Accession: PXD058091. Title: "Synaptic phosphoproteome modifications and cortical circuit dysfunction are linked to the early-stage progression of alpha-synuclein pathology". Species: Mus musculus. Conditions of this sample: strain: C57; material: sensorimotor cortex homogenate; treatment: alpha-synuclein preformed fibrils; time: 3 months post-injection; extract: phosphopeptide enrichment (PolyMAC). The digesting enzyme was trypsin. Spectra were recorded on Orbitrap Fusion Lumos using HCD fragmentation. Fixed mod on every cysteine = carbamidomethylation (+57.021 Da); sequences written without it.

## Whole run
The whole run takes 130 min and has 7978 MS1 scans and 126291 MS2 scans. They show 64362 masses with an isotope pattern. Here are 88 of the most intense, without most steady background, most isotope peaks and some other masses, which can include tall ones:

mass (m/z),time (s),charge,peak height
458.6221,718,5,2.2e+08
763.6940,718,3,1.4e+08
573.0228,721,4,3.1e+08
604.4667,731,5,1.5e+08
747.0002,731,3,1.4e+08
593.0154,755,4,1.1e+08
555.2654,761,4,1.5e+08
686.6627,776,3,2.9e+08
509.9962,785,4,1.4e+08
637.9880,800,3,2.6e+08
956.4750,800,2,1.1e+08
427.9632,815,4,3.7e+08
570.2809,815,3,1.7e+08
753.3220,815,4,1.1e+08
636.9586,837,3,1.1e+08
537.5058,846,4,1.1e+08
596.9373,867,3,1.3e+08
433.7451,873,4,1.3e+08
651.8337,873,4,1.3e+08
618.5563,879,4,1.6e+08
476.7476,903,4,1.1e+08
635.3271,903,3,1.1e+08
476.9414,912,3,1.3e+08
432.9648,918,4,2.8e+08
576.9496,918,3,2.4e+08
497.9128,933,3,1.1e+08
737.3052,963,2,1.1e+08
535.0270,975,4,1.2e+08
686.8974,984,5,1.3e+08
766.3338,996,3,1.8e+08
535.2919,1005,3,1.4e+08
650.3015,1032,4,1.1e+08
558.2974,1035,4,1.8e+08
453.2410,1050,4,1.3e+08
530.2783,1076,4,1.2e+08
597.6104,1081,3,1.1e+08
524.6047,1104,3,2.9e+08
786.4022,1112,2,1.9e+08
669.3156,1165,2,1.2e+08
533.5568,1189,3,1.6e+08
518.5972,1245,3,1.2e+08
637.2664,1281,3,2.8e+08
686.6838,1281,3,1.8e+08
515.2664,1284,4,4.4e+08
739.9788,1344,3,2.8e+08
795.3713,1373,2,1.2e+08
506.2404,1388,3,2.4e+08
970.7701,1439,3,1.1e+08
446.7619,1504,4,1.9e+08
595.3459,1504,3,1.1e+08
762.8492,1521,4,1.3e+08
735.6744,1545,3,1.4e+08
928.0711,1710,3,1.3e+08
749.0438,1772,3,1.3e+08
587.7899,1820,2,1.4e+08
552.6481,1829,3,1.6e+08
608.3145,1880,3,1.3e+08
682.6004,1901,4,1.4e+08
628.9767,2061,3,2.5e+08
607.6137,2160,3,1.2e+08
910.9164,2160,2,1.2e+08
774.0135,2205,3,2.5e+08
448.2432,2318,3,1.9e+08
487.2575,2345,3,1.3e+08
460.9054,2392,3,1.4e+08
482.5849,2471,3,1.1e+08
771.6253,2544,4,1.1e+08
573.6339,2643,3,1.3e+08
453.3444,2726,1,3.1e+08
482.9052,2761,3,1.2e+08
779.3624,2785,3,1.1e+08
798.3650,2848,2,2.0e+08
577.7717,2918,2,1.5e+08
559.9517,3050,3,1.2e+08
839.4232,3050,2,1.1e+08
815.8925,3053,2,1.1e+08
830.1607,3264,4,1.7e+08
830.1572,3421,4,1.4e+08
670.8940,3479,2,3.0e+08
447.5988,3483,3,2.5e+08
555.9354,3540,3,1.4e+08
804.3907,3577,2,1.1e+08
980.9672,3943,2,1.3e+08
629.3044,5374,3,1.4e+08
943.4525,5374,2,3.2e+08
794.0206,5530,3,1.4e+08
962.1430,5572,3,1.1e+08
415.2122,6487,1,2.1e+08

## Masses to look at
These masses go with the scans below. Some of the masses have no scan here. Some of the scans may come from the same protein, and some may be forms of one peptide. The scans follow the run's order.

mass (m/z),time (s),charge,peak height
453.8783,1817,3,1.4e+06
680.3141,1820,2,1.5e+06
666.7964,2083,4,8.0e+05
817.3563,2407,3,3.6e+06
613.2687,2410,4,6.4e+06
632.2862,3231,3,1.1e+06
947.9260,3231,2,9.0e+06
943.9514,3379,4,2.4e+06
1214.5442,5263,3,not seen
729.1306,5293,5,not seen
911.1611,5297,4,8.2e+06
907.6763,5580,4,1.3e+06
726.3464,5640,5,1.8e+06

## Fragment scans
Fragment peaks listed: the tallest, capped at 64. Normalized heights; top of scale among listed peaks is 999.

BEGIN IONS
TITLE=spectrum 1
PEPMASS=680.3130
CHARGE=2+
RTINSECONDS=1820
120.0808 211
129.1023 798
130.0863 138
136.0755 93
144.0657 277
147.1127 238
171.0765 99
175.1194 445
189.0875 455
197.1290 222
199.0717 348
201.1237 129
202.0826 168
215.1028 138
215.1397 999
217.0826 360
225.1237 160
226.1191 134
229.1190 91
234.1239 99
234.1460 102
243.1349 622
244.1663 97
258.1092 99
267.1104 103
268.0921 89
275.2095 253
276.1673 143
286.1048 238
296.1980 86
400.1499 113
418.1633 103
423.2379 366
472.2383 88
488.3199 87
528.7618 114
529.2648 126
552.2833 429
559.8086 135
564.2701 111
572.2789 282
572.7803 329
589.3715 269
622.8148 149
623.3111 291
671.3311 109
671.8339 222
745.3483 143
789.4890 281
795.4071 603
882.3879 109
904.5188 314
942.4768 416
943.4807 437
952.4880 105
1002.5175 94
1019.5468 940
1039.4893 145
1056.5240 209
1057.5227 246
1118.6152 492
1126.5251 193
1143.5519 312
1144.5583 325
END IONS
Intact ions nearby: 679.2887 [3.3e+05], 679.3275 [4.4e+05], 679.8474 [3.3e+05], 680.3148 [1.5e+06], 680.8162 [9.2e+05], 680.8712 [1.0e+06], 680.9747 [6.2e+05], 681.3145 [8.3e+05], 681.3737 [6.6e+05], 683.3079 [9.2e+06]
Peptide candidates:
1. DTSNFDKEFTR 99%
Ions assigned: y(6) at 795.4071, a(2) at 189.0875, y(1) at 175.1194, y(7) isotope at 943.4807, y(4) at 552.2833, y(7) at 942.4768, y(3) at 423.2379, b(2) at 217.0826, b(2)-H2O at 199.0717, y(9)++ isotope at 572.7803, y(9) isotope at 1144.5583, y(9) at 1143.5519, y(9)++ at 572.2789, y(8) isotope at 1057.5227, b(3)-H2O at 286.1048, immonium F at 120.0808, y(8) at 1056.5240, y(9)-NH3 at 1126.5251, y(8)-NH3 at 1039.4893, y(2) at 276.1673, y(8)++ isotope at 529.2648, y(8)++ at 528.7618, b(4)-H2O at 400.1499, b(4) at 418.1633
Probably co-isolated: ELVDDSITNVKK (2+), giving y(1) at 147.1127, b(2) at 243.1349, y(2) at 275.2095, y(4) at 488.3199, y(5) at 589.3715, y(7) at 789.4890, y(8) at 904.5188, y(9) at 1019.5468, y(10) at 1118.6152

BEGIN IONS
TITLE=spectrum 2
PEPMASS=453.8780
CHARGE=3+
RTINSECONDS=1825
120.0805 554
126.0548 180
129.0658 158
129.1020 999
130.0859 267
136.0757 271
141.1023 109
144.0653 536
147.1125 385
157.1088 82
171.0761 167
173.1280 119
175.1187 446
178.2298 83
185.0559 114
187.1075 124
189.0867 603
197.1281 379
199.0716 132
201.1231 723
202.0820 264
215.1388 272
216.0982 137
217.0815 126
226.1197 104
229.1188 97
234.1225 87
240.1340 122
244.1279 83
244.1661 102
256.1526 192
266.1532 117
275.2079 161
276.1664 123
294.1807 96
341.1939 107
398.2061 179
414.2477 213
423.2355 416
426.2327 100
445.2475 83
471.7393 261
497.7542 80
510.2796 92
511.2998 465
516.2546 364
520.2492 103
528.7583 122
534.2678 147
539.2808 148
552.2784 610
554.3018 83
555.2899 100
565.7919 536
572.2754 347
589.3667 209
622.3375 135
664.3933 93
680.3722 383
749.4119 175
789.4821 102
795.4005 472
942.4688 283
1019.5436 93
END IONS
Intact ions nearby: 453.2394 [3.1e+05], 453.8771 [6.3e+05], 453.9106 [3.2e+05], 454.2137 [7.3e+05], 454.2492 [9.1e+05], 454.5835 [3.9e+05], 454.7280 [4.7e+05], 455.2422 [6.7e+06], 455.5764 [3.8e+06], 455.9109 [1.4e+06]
The same neutral mass as scan 1, in a different charge state and at about the same time. Shared peaks include that scan's y(1), y(2), y(3), y(4), y(6), y(7), y(8)++ and y(9)++.
Peptide candidates:
1. DTSNFDKEFTR 99%
Ions assigned: y(4) at 552.2784, a(2) at 189.0867, immonium F at 120.0805, y(6) at 795.4005, y(1) at 175.1187, y(3) at 423.2355, y(5) at 680.3722, y(9)++ at 572.2754, y(7) at 942.4688, y(7)++ at 471.7393, y(6)++ at 398.2061, y(4)-H2O at 534.2678, b(2)-H2O at 199.0716, b(2) at 217.0815, y(2) at 276.1664, y(8)++ at 528.7583, y(8)-NH3++ at 520.2492, y(1)-H2O at 157.1088

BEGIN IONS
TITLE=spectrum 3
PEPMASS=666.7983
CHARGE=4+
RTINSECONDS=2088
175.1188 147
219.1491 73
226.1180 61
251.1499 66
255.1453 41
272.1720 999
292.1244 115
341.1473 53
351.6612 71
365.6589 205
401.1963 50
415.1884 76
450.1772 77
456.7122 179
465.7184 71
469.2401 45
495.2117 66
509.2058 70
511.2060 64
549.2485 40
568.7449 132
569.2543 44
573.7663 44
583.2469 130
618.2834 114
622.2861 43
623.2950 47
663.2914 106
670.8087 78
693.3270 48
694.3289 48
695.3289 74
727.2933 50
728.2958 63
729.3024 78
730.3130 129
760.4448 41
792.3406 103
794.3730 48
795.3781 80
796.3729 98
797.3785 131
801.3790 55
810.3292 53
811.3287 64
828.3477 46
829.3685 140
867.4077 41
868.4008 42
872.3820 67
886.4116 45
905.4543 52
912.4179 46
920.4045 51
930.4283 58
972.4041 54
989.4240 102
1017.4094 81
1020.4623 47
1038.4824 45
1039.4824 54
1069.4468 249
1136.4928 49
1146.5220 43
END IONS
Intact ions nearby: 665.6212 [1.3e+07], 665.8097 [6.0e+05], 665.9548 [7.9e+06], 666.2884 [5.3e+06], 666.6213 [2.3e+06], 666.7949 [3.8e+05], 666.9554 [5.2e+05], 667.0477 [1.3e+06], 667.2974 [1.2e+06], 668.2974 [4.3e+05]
Peptide candidates:
1. RCHEFVTFSCPGADKGPDTDDPR 90%
Ions assigned: y(2) at 272.1720, b(5)++ at 365.6589, b(7)-H2O++ at 456.7122, y(1) at 175.1188, b(6) at 829.3685, b(4) at 583.2469, b(5) at 730.3130, b(4)++ at 292.1244, y(13)++ at 670.8087, b(6)++ at 415.1884, b(7)++ at 465.7184, y(8) at 872.3820, int(PGA) at 226.1180, b(7) at 930.4283, a(6) at 801.3790, int(PGAD) at 341.1473, b(7)-H2O at 912.4179, int(PGADK) at 469.2401, b(9)-H2O++ at 573.7663, b(9)-H2O at 1146.5220, y(12)++ at 622.2861, y(2)-NH3 at 255.1453, y(10)-H2O++ at 549.2485

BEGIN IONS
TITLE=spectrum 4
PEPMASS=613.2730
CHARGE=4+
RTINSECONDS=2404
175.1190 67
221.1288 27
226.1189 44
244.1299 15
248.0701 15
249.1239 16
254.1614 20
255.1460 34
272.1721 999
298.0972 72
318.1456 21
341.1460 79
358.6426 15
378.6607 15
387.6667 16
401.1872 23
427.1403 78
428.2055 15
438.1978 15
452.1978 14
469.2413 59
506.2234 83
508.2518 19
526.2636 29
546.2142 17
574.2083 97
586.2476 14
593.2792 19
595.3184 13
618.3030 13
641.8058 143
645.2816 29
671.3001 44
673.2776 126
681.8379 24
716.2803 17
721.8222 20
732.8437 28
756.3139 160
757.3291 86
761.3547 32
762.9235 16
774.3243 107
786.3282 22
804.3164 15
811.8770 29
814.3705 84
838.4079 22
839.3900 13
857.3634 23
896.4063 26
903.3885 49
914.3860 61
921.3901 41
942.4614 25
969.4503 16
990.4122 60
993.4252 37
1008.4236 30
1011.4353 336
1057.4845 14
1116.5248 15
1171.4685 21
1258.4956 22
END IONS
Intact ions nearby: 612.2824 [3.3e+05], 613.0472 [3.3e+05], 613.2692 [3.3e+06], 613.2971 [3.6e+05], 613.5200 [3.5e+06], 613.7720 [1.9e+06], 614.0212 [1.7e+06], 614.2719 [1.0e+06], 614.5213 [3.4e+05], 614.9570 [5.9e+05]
Peptide candidates:
1. CHEFVTFSCPGADKGPASDDPR 90%
Ions assigned: y(2) at 272.1721, b(6)-H2O at 756.3139, y(13)++ at 641.8058, b(5) at 673.2776, b(6) at 774.3243, b(4) at 574.2083, y(8) at 814.3705, int(PGAD) at 341.1460, b(3) at 427.1403, b(2) at 298.0972, y(1) at 175.1190, b(8)-H2O at 990.4122, int(PGADK) at 469.2413, b(7)-H2O at 903.3885, int(PGA) at 226.1189, b(7) at 921.3901, y(2)-NH3 at 255.1460, b(8) at 1008.4236, a(5) at 645.2816, int(PGADKG) at 526.2636, int(TF-CO) at 221.1288, y(9) at 942.4614, y(14)++ at 721.8222, y(2)-H2O at 254.1614, y(12)++ at 593.2792, a(4) at 546.2142, int(TF) at 249.1239, b(6)++ at 387.6667, y(13)+++ at 428.2055, int(SC) at 248.0701, b(6)-H2O++ at 378.6607, int(DK) at 244.1299, b(7)-H2O++ at 452.1978, y(10) at 1057.4845

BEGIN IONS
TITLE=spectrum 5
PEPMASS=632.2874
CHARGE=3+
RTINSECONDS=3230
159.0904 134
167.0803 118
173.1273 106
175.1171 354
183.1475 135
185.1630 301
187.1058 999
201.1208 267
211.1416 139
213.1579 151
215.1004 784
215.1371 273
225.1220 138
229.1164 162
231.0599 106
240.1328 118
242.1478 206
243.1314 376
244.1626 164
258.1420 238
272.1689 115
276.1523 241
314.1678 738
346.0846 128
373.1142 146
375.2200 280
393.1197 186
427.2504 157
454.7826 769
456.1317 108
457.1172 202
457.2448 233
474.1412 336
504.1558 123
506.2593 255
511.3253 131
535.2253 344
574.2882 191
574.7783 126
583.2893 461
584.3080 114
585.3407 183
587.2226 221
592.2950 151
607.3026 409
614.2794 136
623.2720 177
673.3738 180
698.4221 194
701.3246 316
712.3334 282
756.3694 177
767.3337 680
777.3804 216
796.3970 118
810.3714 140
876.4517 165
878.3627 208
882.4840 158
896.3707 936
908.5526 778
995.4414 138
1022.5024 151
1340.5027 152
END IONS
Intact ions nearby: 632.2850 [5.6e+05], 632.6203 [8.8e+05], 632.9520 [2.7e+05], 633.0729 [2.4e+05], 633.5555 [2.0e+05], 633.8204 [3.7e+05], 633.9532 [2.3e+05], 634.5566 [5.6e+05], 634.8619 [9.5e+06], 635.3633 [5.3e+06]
Peptide candidates:
1. DVVIQDDDVECTMVEK 99%
Ions assigned: a(2) at 187.1058, y(7) at 896.3707, b(2) at 215.1004, b(3) at 314.1678, y(6) at 767.3337, y(5) at 607.3026, int(QDDD) at 474.1412, y(3) at 375.2200, y(4) at 506.2593, y(2) at 276.1523, y(2)-H2O at 258.1420, y(7)-H2O at 878.3627, int(CTM) at 393.1197, b(4) at 427.2504, y(8) at 995.4414, int(DDD) at 346.0846

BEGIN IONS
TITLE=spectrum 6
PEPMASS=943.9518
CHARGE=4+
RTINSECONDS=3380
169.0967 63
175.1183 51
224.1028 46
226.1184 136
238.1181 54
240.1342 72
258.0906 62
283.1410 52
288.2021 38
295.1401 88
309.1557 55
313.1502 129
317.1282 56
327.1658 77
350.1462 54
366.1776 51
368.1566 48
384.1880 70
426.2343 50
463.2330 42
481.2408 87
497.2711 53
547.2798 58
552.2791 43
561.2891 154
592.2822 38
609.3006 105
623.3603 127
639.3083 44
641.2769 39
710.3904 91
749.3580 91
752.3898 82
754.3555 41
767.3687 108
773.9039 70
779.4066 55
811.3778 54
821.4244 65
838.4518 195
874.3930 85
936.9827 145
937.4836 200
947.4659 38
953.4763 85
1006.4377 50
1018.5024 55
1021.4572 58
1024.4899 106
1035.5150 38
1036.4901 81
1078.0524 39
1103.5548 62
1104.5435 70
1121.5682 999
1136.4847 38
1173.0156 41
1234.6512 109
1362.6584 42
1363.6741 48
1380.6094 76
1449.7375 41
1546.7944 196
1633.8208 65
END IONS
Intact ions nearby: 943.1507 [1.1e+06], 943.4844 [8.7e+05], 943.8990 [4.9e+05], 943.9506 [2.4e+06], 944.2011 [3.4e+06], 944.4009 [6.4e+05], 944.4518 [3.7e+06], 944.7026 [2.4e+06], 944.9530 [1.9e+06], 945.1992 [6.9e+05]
Peptide candidates:
1. GS[+79.9663]PGSIQGTPCPGTQLGPQPAASPSQLPADQSPHTLR 60%
2. GSPGS[+79.9663]IQGTPCPGTQLGPQPAASPSQLPADQSPHTLR 20%
3. GSPGSIQGT[+79.9663]PCPGTQLGPQPAASPSQLPADQSPHTLR 15%
Localization is not certain.
Ions assigned (first sequence): y(10) at 1121.5682, y(18)++ isotope at 937.4836, y(14) at 1546.7944, y(7) at 838.4518, y(10)++ at 561.2891, y(18)++ at 936.9827, int(PQ) at 226.1184, int(PSQ) at 313.1502, y(5) at 623.3603, y(11) at 1234.6512, b(9)-H3PO4 at 767.3687, b(7)-H3PO4 at 609.3006, y(6) at 710.3904, int(PSQ-H2O) at 295.1401, b(6)-H3PO4 at 481.2408, y(8) at 953.4763, int(PAAS) at 327.1658, int(PAA) at 240.1342, y(10)-NH3 at 1104.5435, int(QGTP) at 384.1880, y(14)++ at 773.9039, y(7)-NH3 at 821.4244, y(15) at 1633.8208, int(PA) at 169.0967, y(10)-H2O at 1103.5548, int(PC) at 258.0906, int(PGTQL) at 497.2711, int(GPQ) at 283.1410, y(1) at 175.1183, int(PSQL) at 426.2343, b(5)-H3PO4 at 368.1566, b(3)-H3PO4 at 224.1028, y(10)-H2O++ at 552.2791, y(13) at 1449.7375, y(21)++ at 1078.0524, y(2) at 288.2021

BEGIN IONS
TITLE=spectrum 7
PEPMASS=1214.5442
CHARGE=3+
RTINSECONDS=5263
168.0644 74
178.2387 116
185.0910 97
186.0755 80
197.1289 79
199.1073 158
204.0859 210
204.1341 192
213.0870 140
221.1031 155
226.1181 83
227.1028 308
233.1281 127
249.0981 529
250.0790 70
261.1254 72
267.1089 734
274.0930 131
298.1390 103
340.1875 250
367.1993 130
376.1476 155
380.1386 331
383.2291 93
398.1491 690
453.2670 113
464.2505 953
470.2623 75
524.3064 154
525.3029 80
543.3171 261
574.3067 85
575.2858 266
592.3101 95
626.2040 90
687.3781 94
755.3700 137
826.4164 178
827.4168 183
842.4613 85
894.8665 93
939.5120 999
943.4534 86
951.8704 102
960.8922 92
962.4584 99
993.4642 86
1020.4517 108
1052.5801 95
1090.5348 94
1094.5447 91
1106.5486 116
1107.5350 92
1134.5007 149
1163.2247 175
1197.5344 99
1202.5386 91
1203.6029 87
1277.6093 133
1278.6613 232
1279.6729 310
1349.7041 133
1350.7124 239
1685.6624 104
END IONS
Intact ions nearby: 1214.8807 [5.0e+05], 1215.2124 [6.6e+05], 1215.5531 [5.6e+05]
Peptide candidates:
1. EHMMDGVTTRTFCGT[+79.9663]PDYIAPEIIAYQPYGK 55%
2. EHMMDGVT[+79.9663]TRTFCGTPDYIAPEIIAYQPYGK 10%
3. EHMMDGVTTRT[+79.9663]FCGTPDYIAPEIIAYQPYGK 10%
4. EHMMDGVTT[+79.9663]RTFCGTPDYIAPEIIAYQPYGK 10%
Localization is not certain.
Ions assigned (first sequence): y(4) at 464.2505, b(2) at 267.1089, b(3) at 398.1491, b(2)-H2O at 249.0981, b(3)-H2O at 380.1386, y(11) isotope at 1279.6729, int(PE) at 227.1028, y(5)-NH3 at 575.2858, int(PEI) at 340.1875, y(11) at 1278.6613, y(2) at 204.1341, y(7) isotope at 827.4168, y(7) at 826.4164, int(PE-CO) at 199.1073, int(PDY) at 376.1476, int(PEIIA) at 524.3064, int(PD) at 213.0870, y(6) at 755.3700, y(12) at 1349.7041, y(3) at 367.1993, int(PY-CO) at 233.1281, int(APE) at 298.1390, int(PD-CO) at 185.0910, y(5) at 592.3101, y(9) at 1052.5801, b(5)-H2O at 626.2040, int(QP) at 226.1181, int(PY) at 261.1254

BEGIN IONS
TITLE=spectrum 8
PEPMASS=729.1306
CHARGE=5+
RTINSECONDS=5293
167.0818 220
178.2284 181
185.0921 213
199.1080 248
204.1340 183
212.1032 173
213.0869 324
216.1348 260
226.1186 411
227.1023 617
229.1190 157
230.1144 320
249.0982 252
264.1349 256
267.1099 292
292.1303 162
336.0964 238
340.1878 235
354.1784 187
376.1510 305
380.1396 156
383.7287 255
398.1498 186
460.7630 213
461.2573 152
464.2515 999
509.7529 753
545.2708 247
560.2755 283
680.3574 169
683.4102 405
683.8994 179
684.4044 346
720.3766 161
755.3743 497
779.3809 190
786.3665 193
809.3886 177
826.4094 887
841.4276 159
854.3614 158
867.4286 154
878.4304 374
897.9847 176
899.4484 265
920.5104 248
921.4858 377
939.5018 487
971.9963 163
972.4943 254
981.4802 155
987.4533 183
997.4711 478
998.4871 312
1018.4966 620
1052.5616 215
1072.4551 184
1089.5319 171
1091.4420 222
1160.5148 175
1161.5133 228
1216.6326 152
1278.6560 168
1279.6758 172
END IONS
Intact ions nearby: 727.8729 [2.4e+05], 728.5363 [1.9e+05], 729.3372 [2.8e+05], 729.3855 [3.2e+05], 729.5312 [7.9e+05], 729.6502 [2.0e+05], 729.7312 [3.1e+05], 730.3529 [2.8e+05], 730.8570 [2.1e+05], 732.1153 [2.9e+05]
Peptide candidates:
1. EHMMDGVTTRTFCGTPDY[+79.9663]IAPEIIAYQPYGK 50%
2. EHMMDGVTTRTFCGT[+79.9663]PDYIAPEIIAYQPYGK 15%
3. EHMMDGVT[+79.9663]TRTFCGTPDYIAPEIIAYQPYGK 10%
4. EHMMDGVTT[+79.9663]RTFCGTPDYIAPEIIAYQPYGK 5%
Localization is not certain.
Ions assigned (first sequence): y(4) at 464.2515, y(7) at 826.4094, y(6) at 755.3743, y(8) at 939.5018, b(2) at 267.1099, b(2)-H2O at 249.0982, int(PEI) at 340.1878, y(9) at 1052.5616, b(3) at 398.1498, y(2) at 204.1340, y(7)-NH3 at 809.3886, y(11) at 1278.6560, b(15)-NH3++ at 854.3614, b(3)-H2O at 380.1396

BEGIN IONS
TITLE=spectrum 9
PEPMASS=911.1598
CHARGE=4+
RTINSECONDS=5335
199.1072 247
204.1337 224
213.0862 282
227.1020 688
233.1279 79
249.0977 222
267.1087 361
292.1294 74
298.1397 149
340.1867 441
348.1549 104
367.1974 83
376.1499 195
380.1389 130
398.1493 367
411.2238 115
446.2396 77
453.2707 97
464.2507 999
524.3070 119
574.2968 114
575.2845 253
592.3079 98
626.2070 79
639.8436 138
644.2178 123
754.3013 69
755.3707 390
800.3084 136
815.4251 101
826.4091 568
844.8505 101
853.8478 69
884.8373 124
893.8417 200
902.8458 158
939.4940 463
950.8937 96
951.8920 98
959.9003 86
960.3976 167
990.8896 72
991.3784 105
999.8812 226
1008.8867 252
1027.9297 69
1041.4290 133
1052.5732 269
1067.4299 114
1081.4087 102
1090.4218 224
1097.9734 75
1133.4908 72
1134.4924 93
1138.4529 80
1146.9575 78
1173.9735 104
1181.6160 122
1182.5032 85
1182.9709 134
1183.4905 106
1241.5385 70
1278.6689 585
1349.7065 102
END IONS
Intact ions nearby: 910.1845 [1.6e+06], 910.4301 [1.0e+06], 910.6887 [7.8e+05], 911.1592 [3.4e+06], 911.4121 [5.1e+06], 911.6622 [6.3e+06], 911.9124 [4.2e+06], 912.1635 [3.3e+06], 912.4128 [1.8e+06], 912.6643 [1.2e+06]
Peptide candidates:
1. EHMMDGVTTRTFCGT[+79.9663]PDYIAPEIIAYQPYGK 30%
2. EHMMDGVT[+79.9663]TRTFCGTPDYIAPEIIAYQPYGK 20%
3. EHMMDGVTT[+79.9663]RTFCGTPDYIAPEIIAYQPYGK 20%
4. EHMMDGVTTRT[+79.9663]FCGTPDYIAPEIIAYQPYGK 20%
Localization is not certain.
Ions assigned (first sequence): y(4) at 464.2507, int(PE) at 227.1020, y(11) at 1278.6689, y(7) at 826.4091, y(8) at 939.4940, int(PEI) at 340.1867, y(6) at 755.3707, b(3) at 398.1493, b(2) at 267.1087, int(PD) at 213.0862, y(9) at 1052.5732, y(5)-NH3 at 575.2845, b(17)++ at 1008.8867, int(PE-CO) at 199.1072, b(17)-H2O++ at 999.8812, y(2) at 204.1337, b(18)++ at 1090.4218, b(2)-H2O at 249.0977, b(15)-H2O++ at 893.8417, int(PDY) at 376.1499, b(17)-H3PO4++ isotope at 960.3976, b(15)++ at 902.8458, int(APE) at 298.1397, y(11)++ at 639.8436, b(7) at 800.3084, b(18)-H3PO4++ at 1041.4290, b(3)-H2O at 380.1389, b(5) at 644.2178, y(10) at 1181.6160, int(PEIIA) at 524.3070, int(IAPE) at 411.2238, b(20)-NH3++ at 1173.9735, b(18)-H2O++ at 1081.4087, y(12) at 1349.7065, y(5) at 592.3079, int(PEII) at 453.2707, b(17)-H3PO4++ at 959.9003, y(3) at 367.1974, b(19)-NH3++ at 1138.4529, b(5)-H2O at 626.2070, b(19)++ at 1146.9575, y(4)-H2O at 446.2396, b(19)-H3PO4++ at 1097.9734, int(YQ) at 292.1294, b(20)-H3PO4++ at 1133.4908, b(11)-H2O at 1241.5385, b(15)-H3PO4++ at 853.8478

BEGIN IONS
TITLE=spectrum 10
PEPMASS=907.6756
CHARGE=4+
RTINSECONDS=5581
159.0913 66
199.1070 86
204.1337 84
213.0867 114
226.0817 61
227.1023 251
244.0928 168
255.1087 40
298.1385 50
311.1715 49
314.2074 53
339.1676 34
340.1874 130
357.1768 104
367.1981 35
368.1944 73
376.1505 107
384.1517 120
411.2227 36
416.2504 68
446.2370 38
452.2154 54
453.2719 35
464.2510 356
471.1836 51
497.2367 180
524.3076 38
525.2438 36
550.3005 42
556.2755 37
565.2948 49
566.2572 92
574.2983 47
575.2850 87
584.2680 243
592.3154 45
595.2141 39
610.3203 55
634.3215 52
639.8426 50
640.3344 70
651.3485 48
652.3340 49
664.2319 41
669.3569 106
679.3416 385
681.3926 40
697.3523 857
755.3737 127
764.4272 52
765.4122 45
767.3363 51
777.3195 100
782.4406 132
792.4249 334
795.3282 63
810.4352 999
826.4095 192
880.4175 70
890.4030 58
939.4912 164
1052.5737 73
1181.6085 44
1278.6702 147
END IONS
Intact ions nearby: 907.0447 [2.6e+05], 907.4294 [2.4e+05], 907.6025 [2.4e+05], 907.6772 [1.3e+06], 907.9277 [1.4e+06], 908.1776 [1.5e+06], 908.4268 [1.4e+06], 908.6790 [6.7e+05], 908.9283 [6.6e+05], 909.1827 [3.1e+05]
Peptide candidates:
1. ENIWDGVTTKTFCGT[+79.9663]PDYIAPEIIAYQPYGK 40%
2. ENIWDGVTTKTFCGTPDY[+79.9663]IAPEIIAYQPYGK 20%
3. ENIWDGVT[+79.9663]TKTFCGTPDYIAPEIIAYQPYGK 10%
4. ENIWDGVTTKT[+79.9663]FCGTPDYIAPEIIAYQPYGK 10%
Localization is not certain.
Ions assigned (first sequence): y(4) at 464.2510, y(7) at 826.4095, b(2) at 244.0928, y(8) at 939.4912, y(11) at 1278.6702, int(PEI) at 340.1874, y(6) at 755.3737, int(PDY) at 376.1505, b(3) at 357.1768, y(5)-NH3 at 575.2850, y(2) at 204.1337, y(9) at 1052.5737, immonium W at 159.0913, b(2)-H2O at 226.0817, y(11)++ at 639.8426, int(APE) at 298.1385, y(5) at 592.3154, y(10) at 1181.6085, int(PEIIA) at 524.3076, y(4)-H2O at 446.2370, b(4)-H2O at 525.2438, int(IAPE) at 411.2227, y(3) at 367.1981, int(PEII) at 453.2719, b(3)-H2O at 339.1676

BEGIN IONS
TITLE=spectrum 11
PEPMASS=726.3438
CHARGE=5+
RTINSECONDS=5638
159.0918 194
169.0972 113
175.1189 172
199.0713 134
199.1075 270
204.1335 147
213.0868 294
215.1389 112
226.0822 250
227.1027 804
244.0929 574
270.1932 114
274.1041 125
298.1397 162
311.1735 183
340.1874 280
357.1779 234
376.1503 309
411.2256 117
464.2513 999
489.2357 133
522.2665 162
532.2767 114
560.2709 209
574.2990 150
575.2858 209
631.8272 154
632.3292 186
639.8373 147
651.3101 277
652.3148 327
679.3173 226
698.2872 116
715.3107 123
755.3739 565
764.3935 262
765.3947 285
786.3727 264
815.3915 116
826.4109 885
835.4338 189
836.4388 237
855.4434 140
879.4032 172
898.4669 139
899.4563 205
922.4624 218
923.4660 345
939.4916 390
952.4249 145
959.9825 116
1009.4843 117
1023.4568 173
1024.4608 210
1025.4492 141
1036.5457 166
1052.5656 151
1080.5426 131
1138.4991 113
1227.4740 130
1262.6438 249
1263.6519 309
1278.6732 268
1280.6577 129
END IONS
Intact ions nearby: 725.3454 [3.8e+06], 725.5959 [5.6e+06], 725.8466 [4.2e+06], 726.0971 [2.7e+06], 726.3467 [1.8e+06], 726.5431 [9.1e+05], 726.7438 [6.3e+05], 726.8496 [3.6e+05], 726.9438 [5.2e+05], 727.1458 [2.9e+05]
Peptide candidates:
1. ENIWDGVTTKTFCGT[+79.9663]PDYIAPEIIAYQPYGK 35%
2. ENIWDGVTTKTFCGTPDY[+79.9663]IAPEIIAYQPYGK 15%
3. ENIWDGVT[+79.9663]TKTFCGTPDYIAPEIIAYQPYGK 10%
4. ENIWDGVTT[+79.9663]KTFCGTPDYIAPEIIAYQPYGK 10%
Localization is not certain.
Ions assigned (first sequence): y(4) at 464.2513, y(7) at 826.4109, b(2) at 244.0929, y(6) at 755.3739, y(8) at 939.4916, int(PDY) at 376.1503, int(PEI) at 340.1874, y(11) at 1278.6732, b(2)-H2O at 226.0822, b(3) at 357.1779, y(8)-NH3 at 922.4624, int(PDYIA) at 560.2709, y(5)-NH3 at 575.2858, immonium W at 159.0918, int(APE) at 298.1397, y(9) at 1052.5656, y(2) at 204.1335, y(11)++ at 639.8373, int(PDYI) at 489.2357, b(6) at 715.3107, int(IAPE) at 411.2256, b(6)-NH3 at 698.2872

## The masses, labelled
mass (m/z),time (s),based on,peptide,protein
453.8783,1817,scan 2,DTSNFDKEFTR,Prkcb
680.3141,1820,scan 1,DTSNFDKEFTR,Prkcb
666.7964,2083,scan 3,RCHEFVTFSCPGADKGPDTDDPR,a variant or close relative of Prkcb
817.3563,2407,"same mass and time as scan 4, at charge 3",CHEFVTFSCPGADKGPASDDPR,Prkcb
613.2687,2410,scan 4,CHEFVTFSCPGADKGPASDDPR,Prkcb
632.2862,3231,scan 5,DVVIQDDDVECTMVEK,Prkcb (or a close relative)
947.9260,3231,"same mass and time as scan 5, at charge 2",DVVIQDDDVECTMVEK,Prkcb (or a close relative)
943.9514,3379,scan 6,GS[+79.9663]PGSIQGTPCPGTQLGPQPAASPSQLPADQSPHTLR (site uncertain),Arhgap44
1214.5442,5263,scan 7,EHMMDGVTTRTFCGT[+79.9663]PDYIAPEIIAYQPYGK (uncertain),"a variant or close relative of Prkcb, if the peptide is right"
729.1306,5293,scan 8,EHMMDGVTTRTFCGTPDY[+79.9663]IAPEIIAYQPYGK (site uncertain),a variant or close relative of Prkcb
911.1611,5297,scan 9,EHMMDGVTTRTFCGT[+79.9663]PDYIAPEIIAYQPYGK (site uncertain),a variant or close relative of Prkcb
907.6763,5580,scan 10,ENIWDGVTTKTFCGT[+79.9663]PDYIAPEIIAYQPYGK (only a guess),"Prkcb, if the peptide is right"
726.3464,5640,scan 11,ENIWDGVTTKTFCGT[+79.9663]PDYIAPEIIAYQPYGK (only a guess),"Prkcb, if the peptide is right"

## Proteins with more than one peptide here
- Scans 1, 2, 3, 4, 5, 8 and 9: 5 peptides of Protein kinase C beta type (Prkcb, P68404) or of its close relatives. Scans 7, 10 and 11 may belong here too.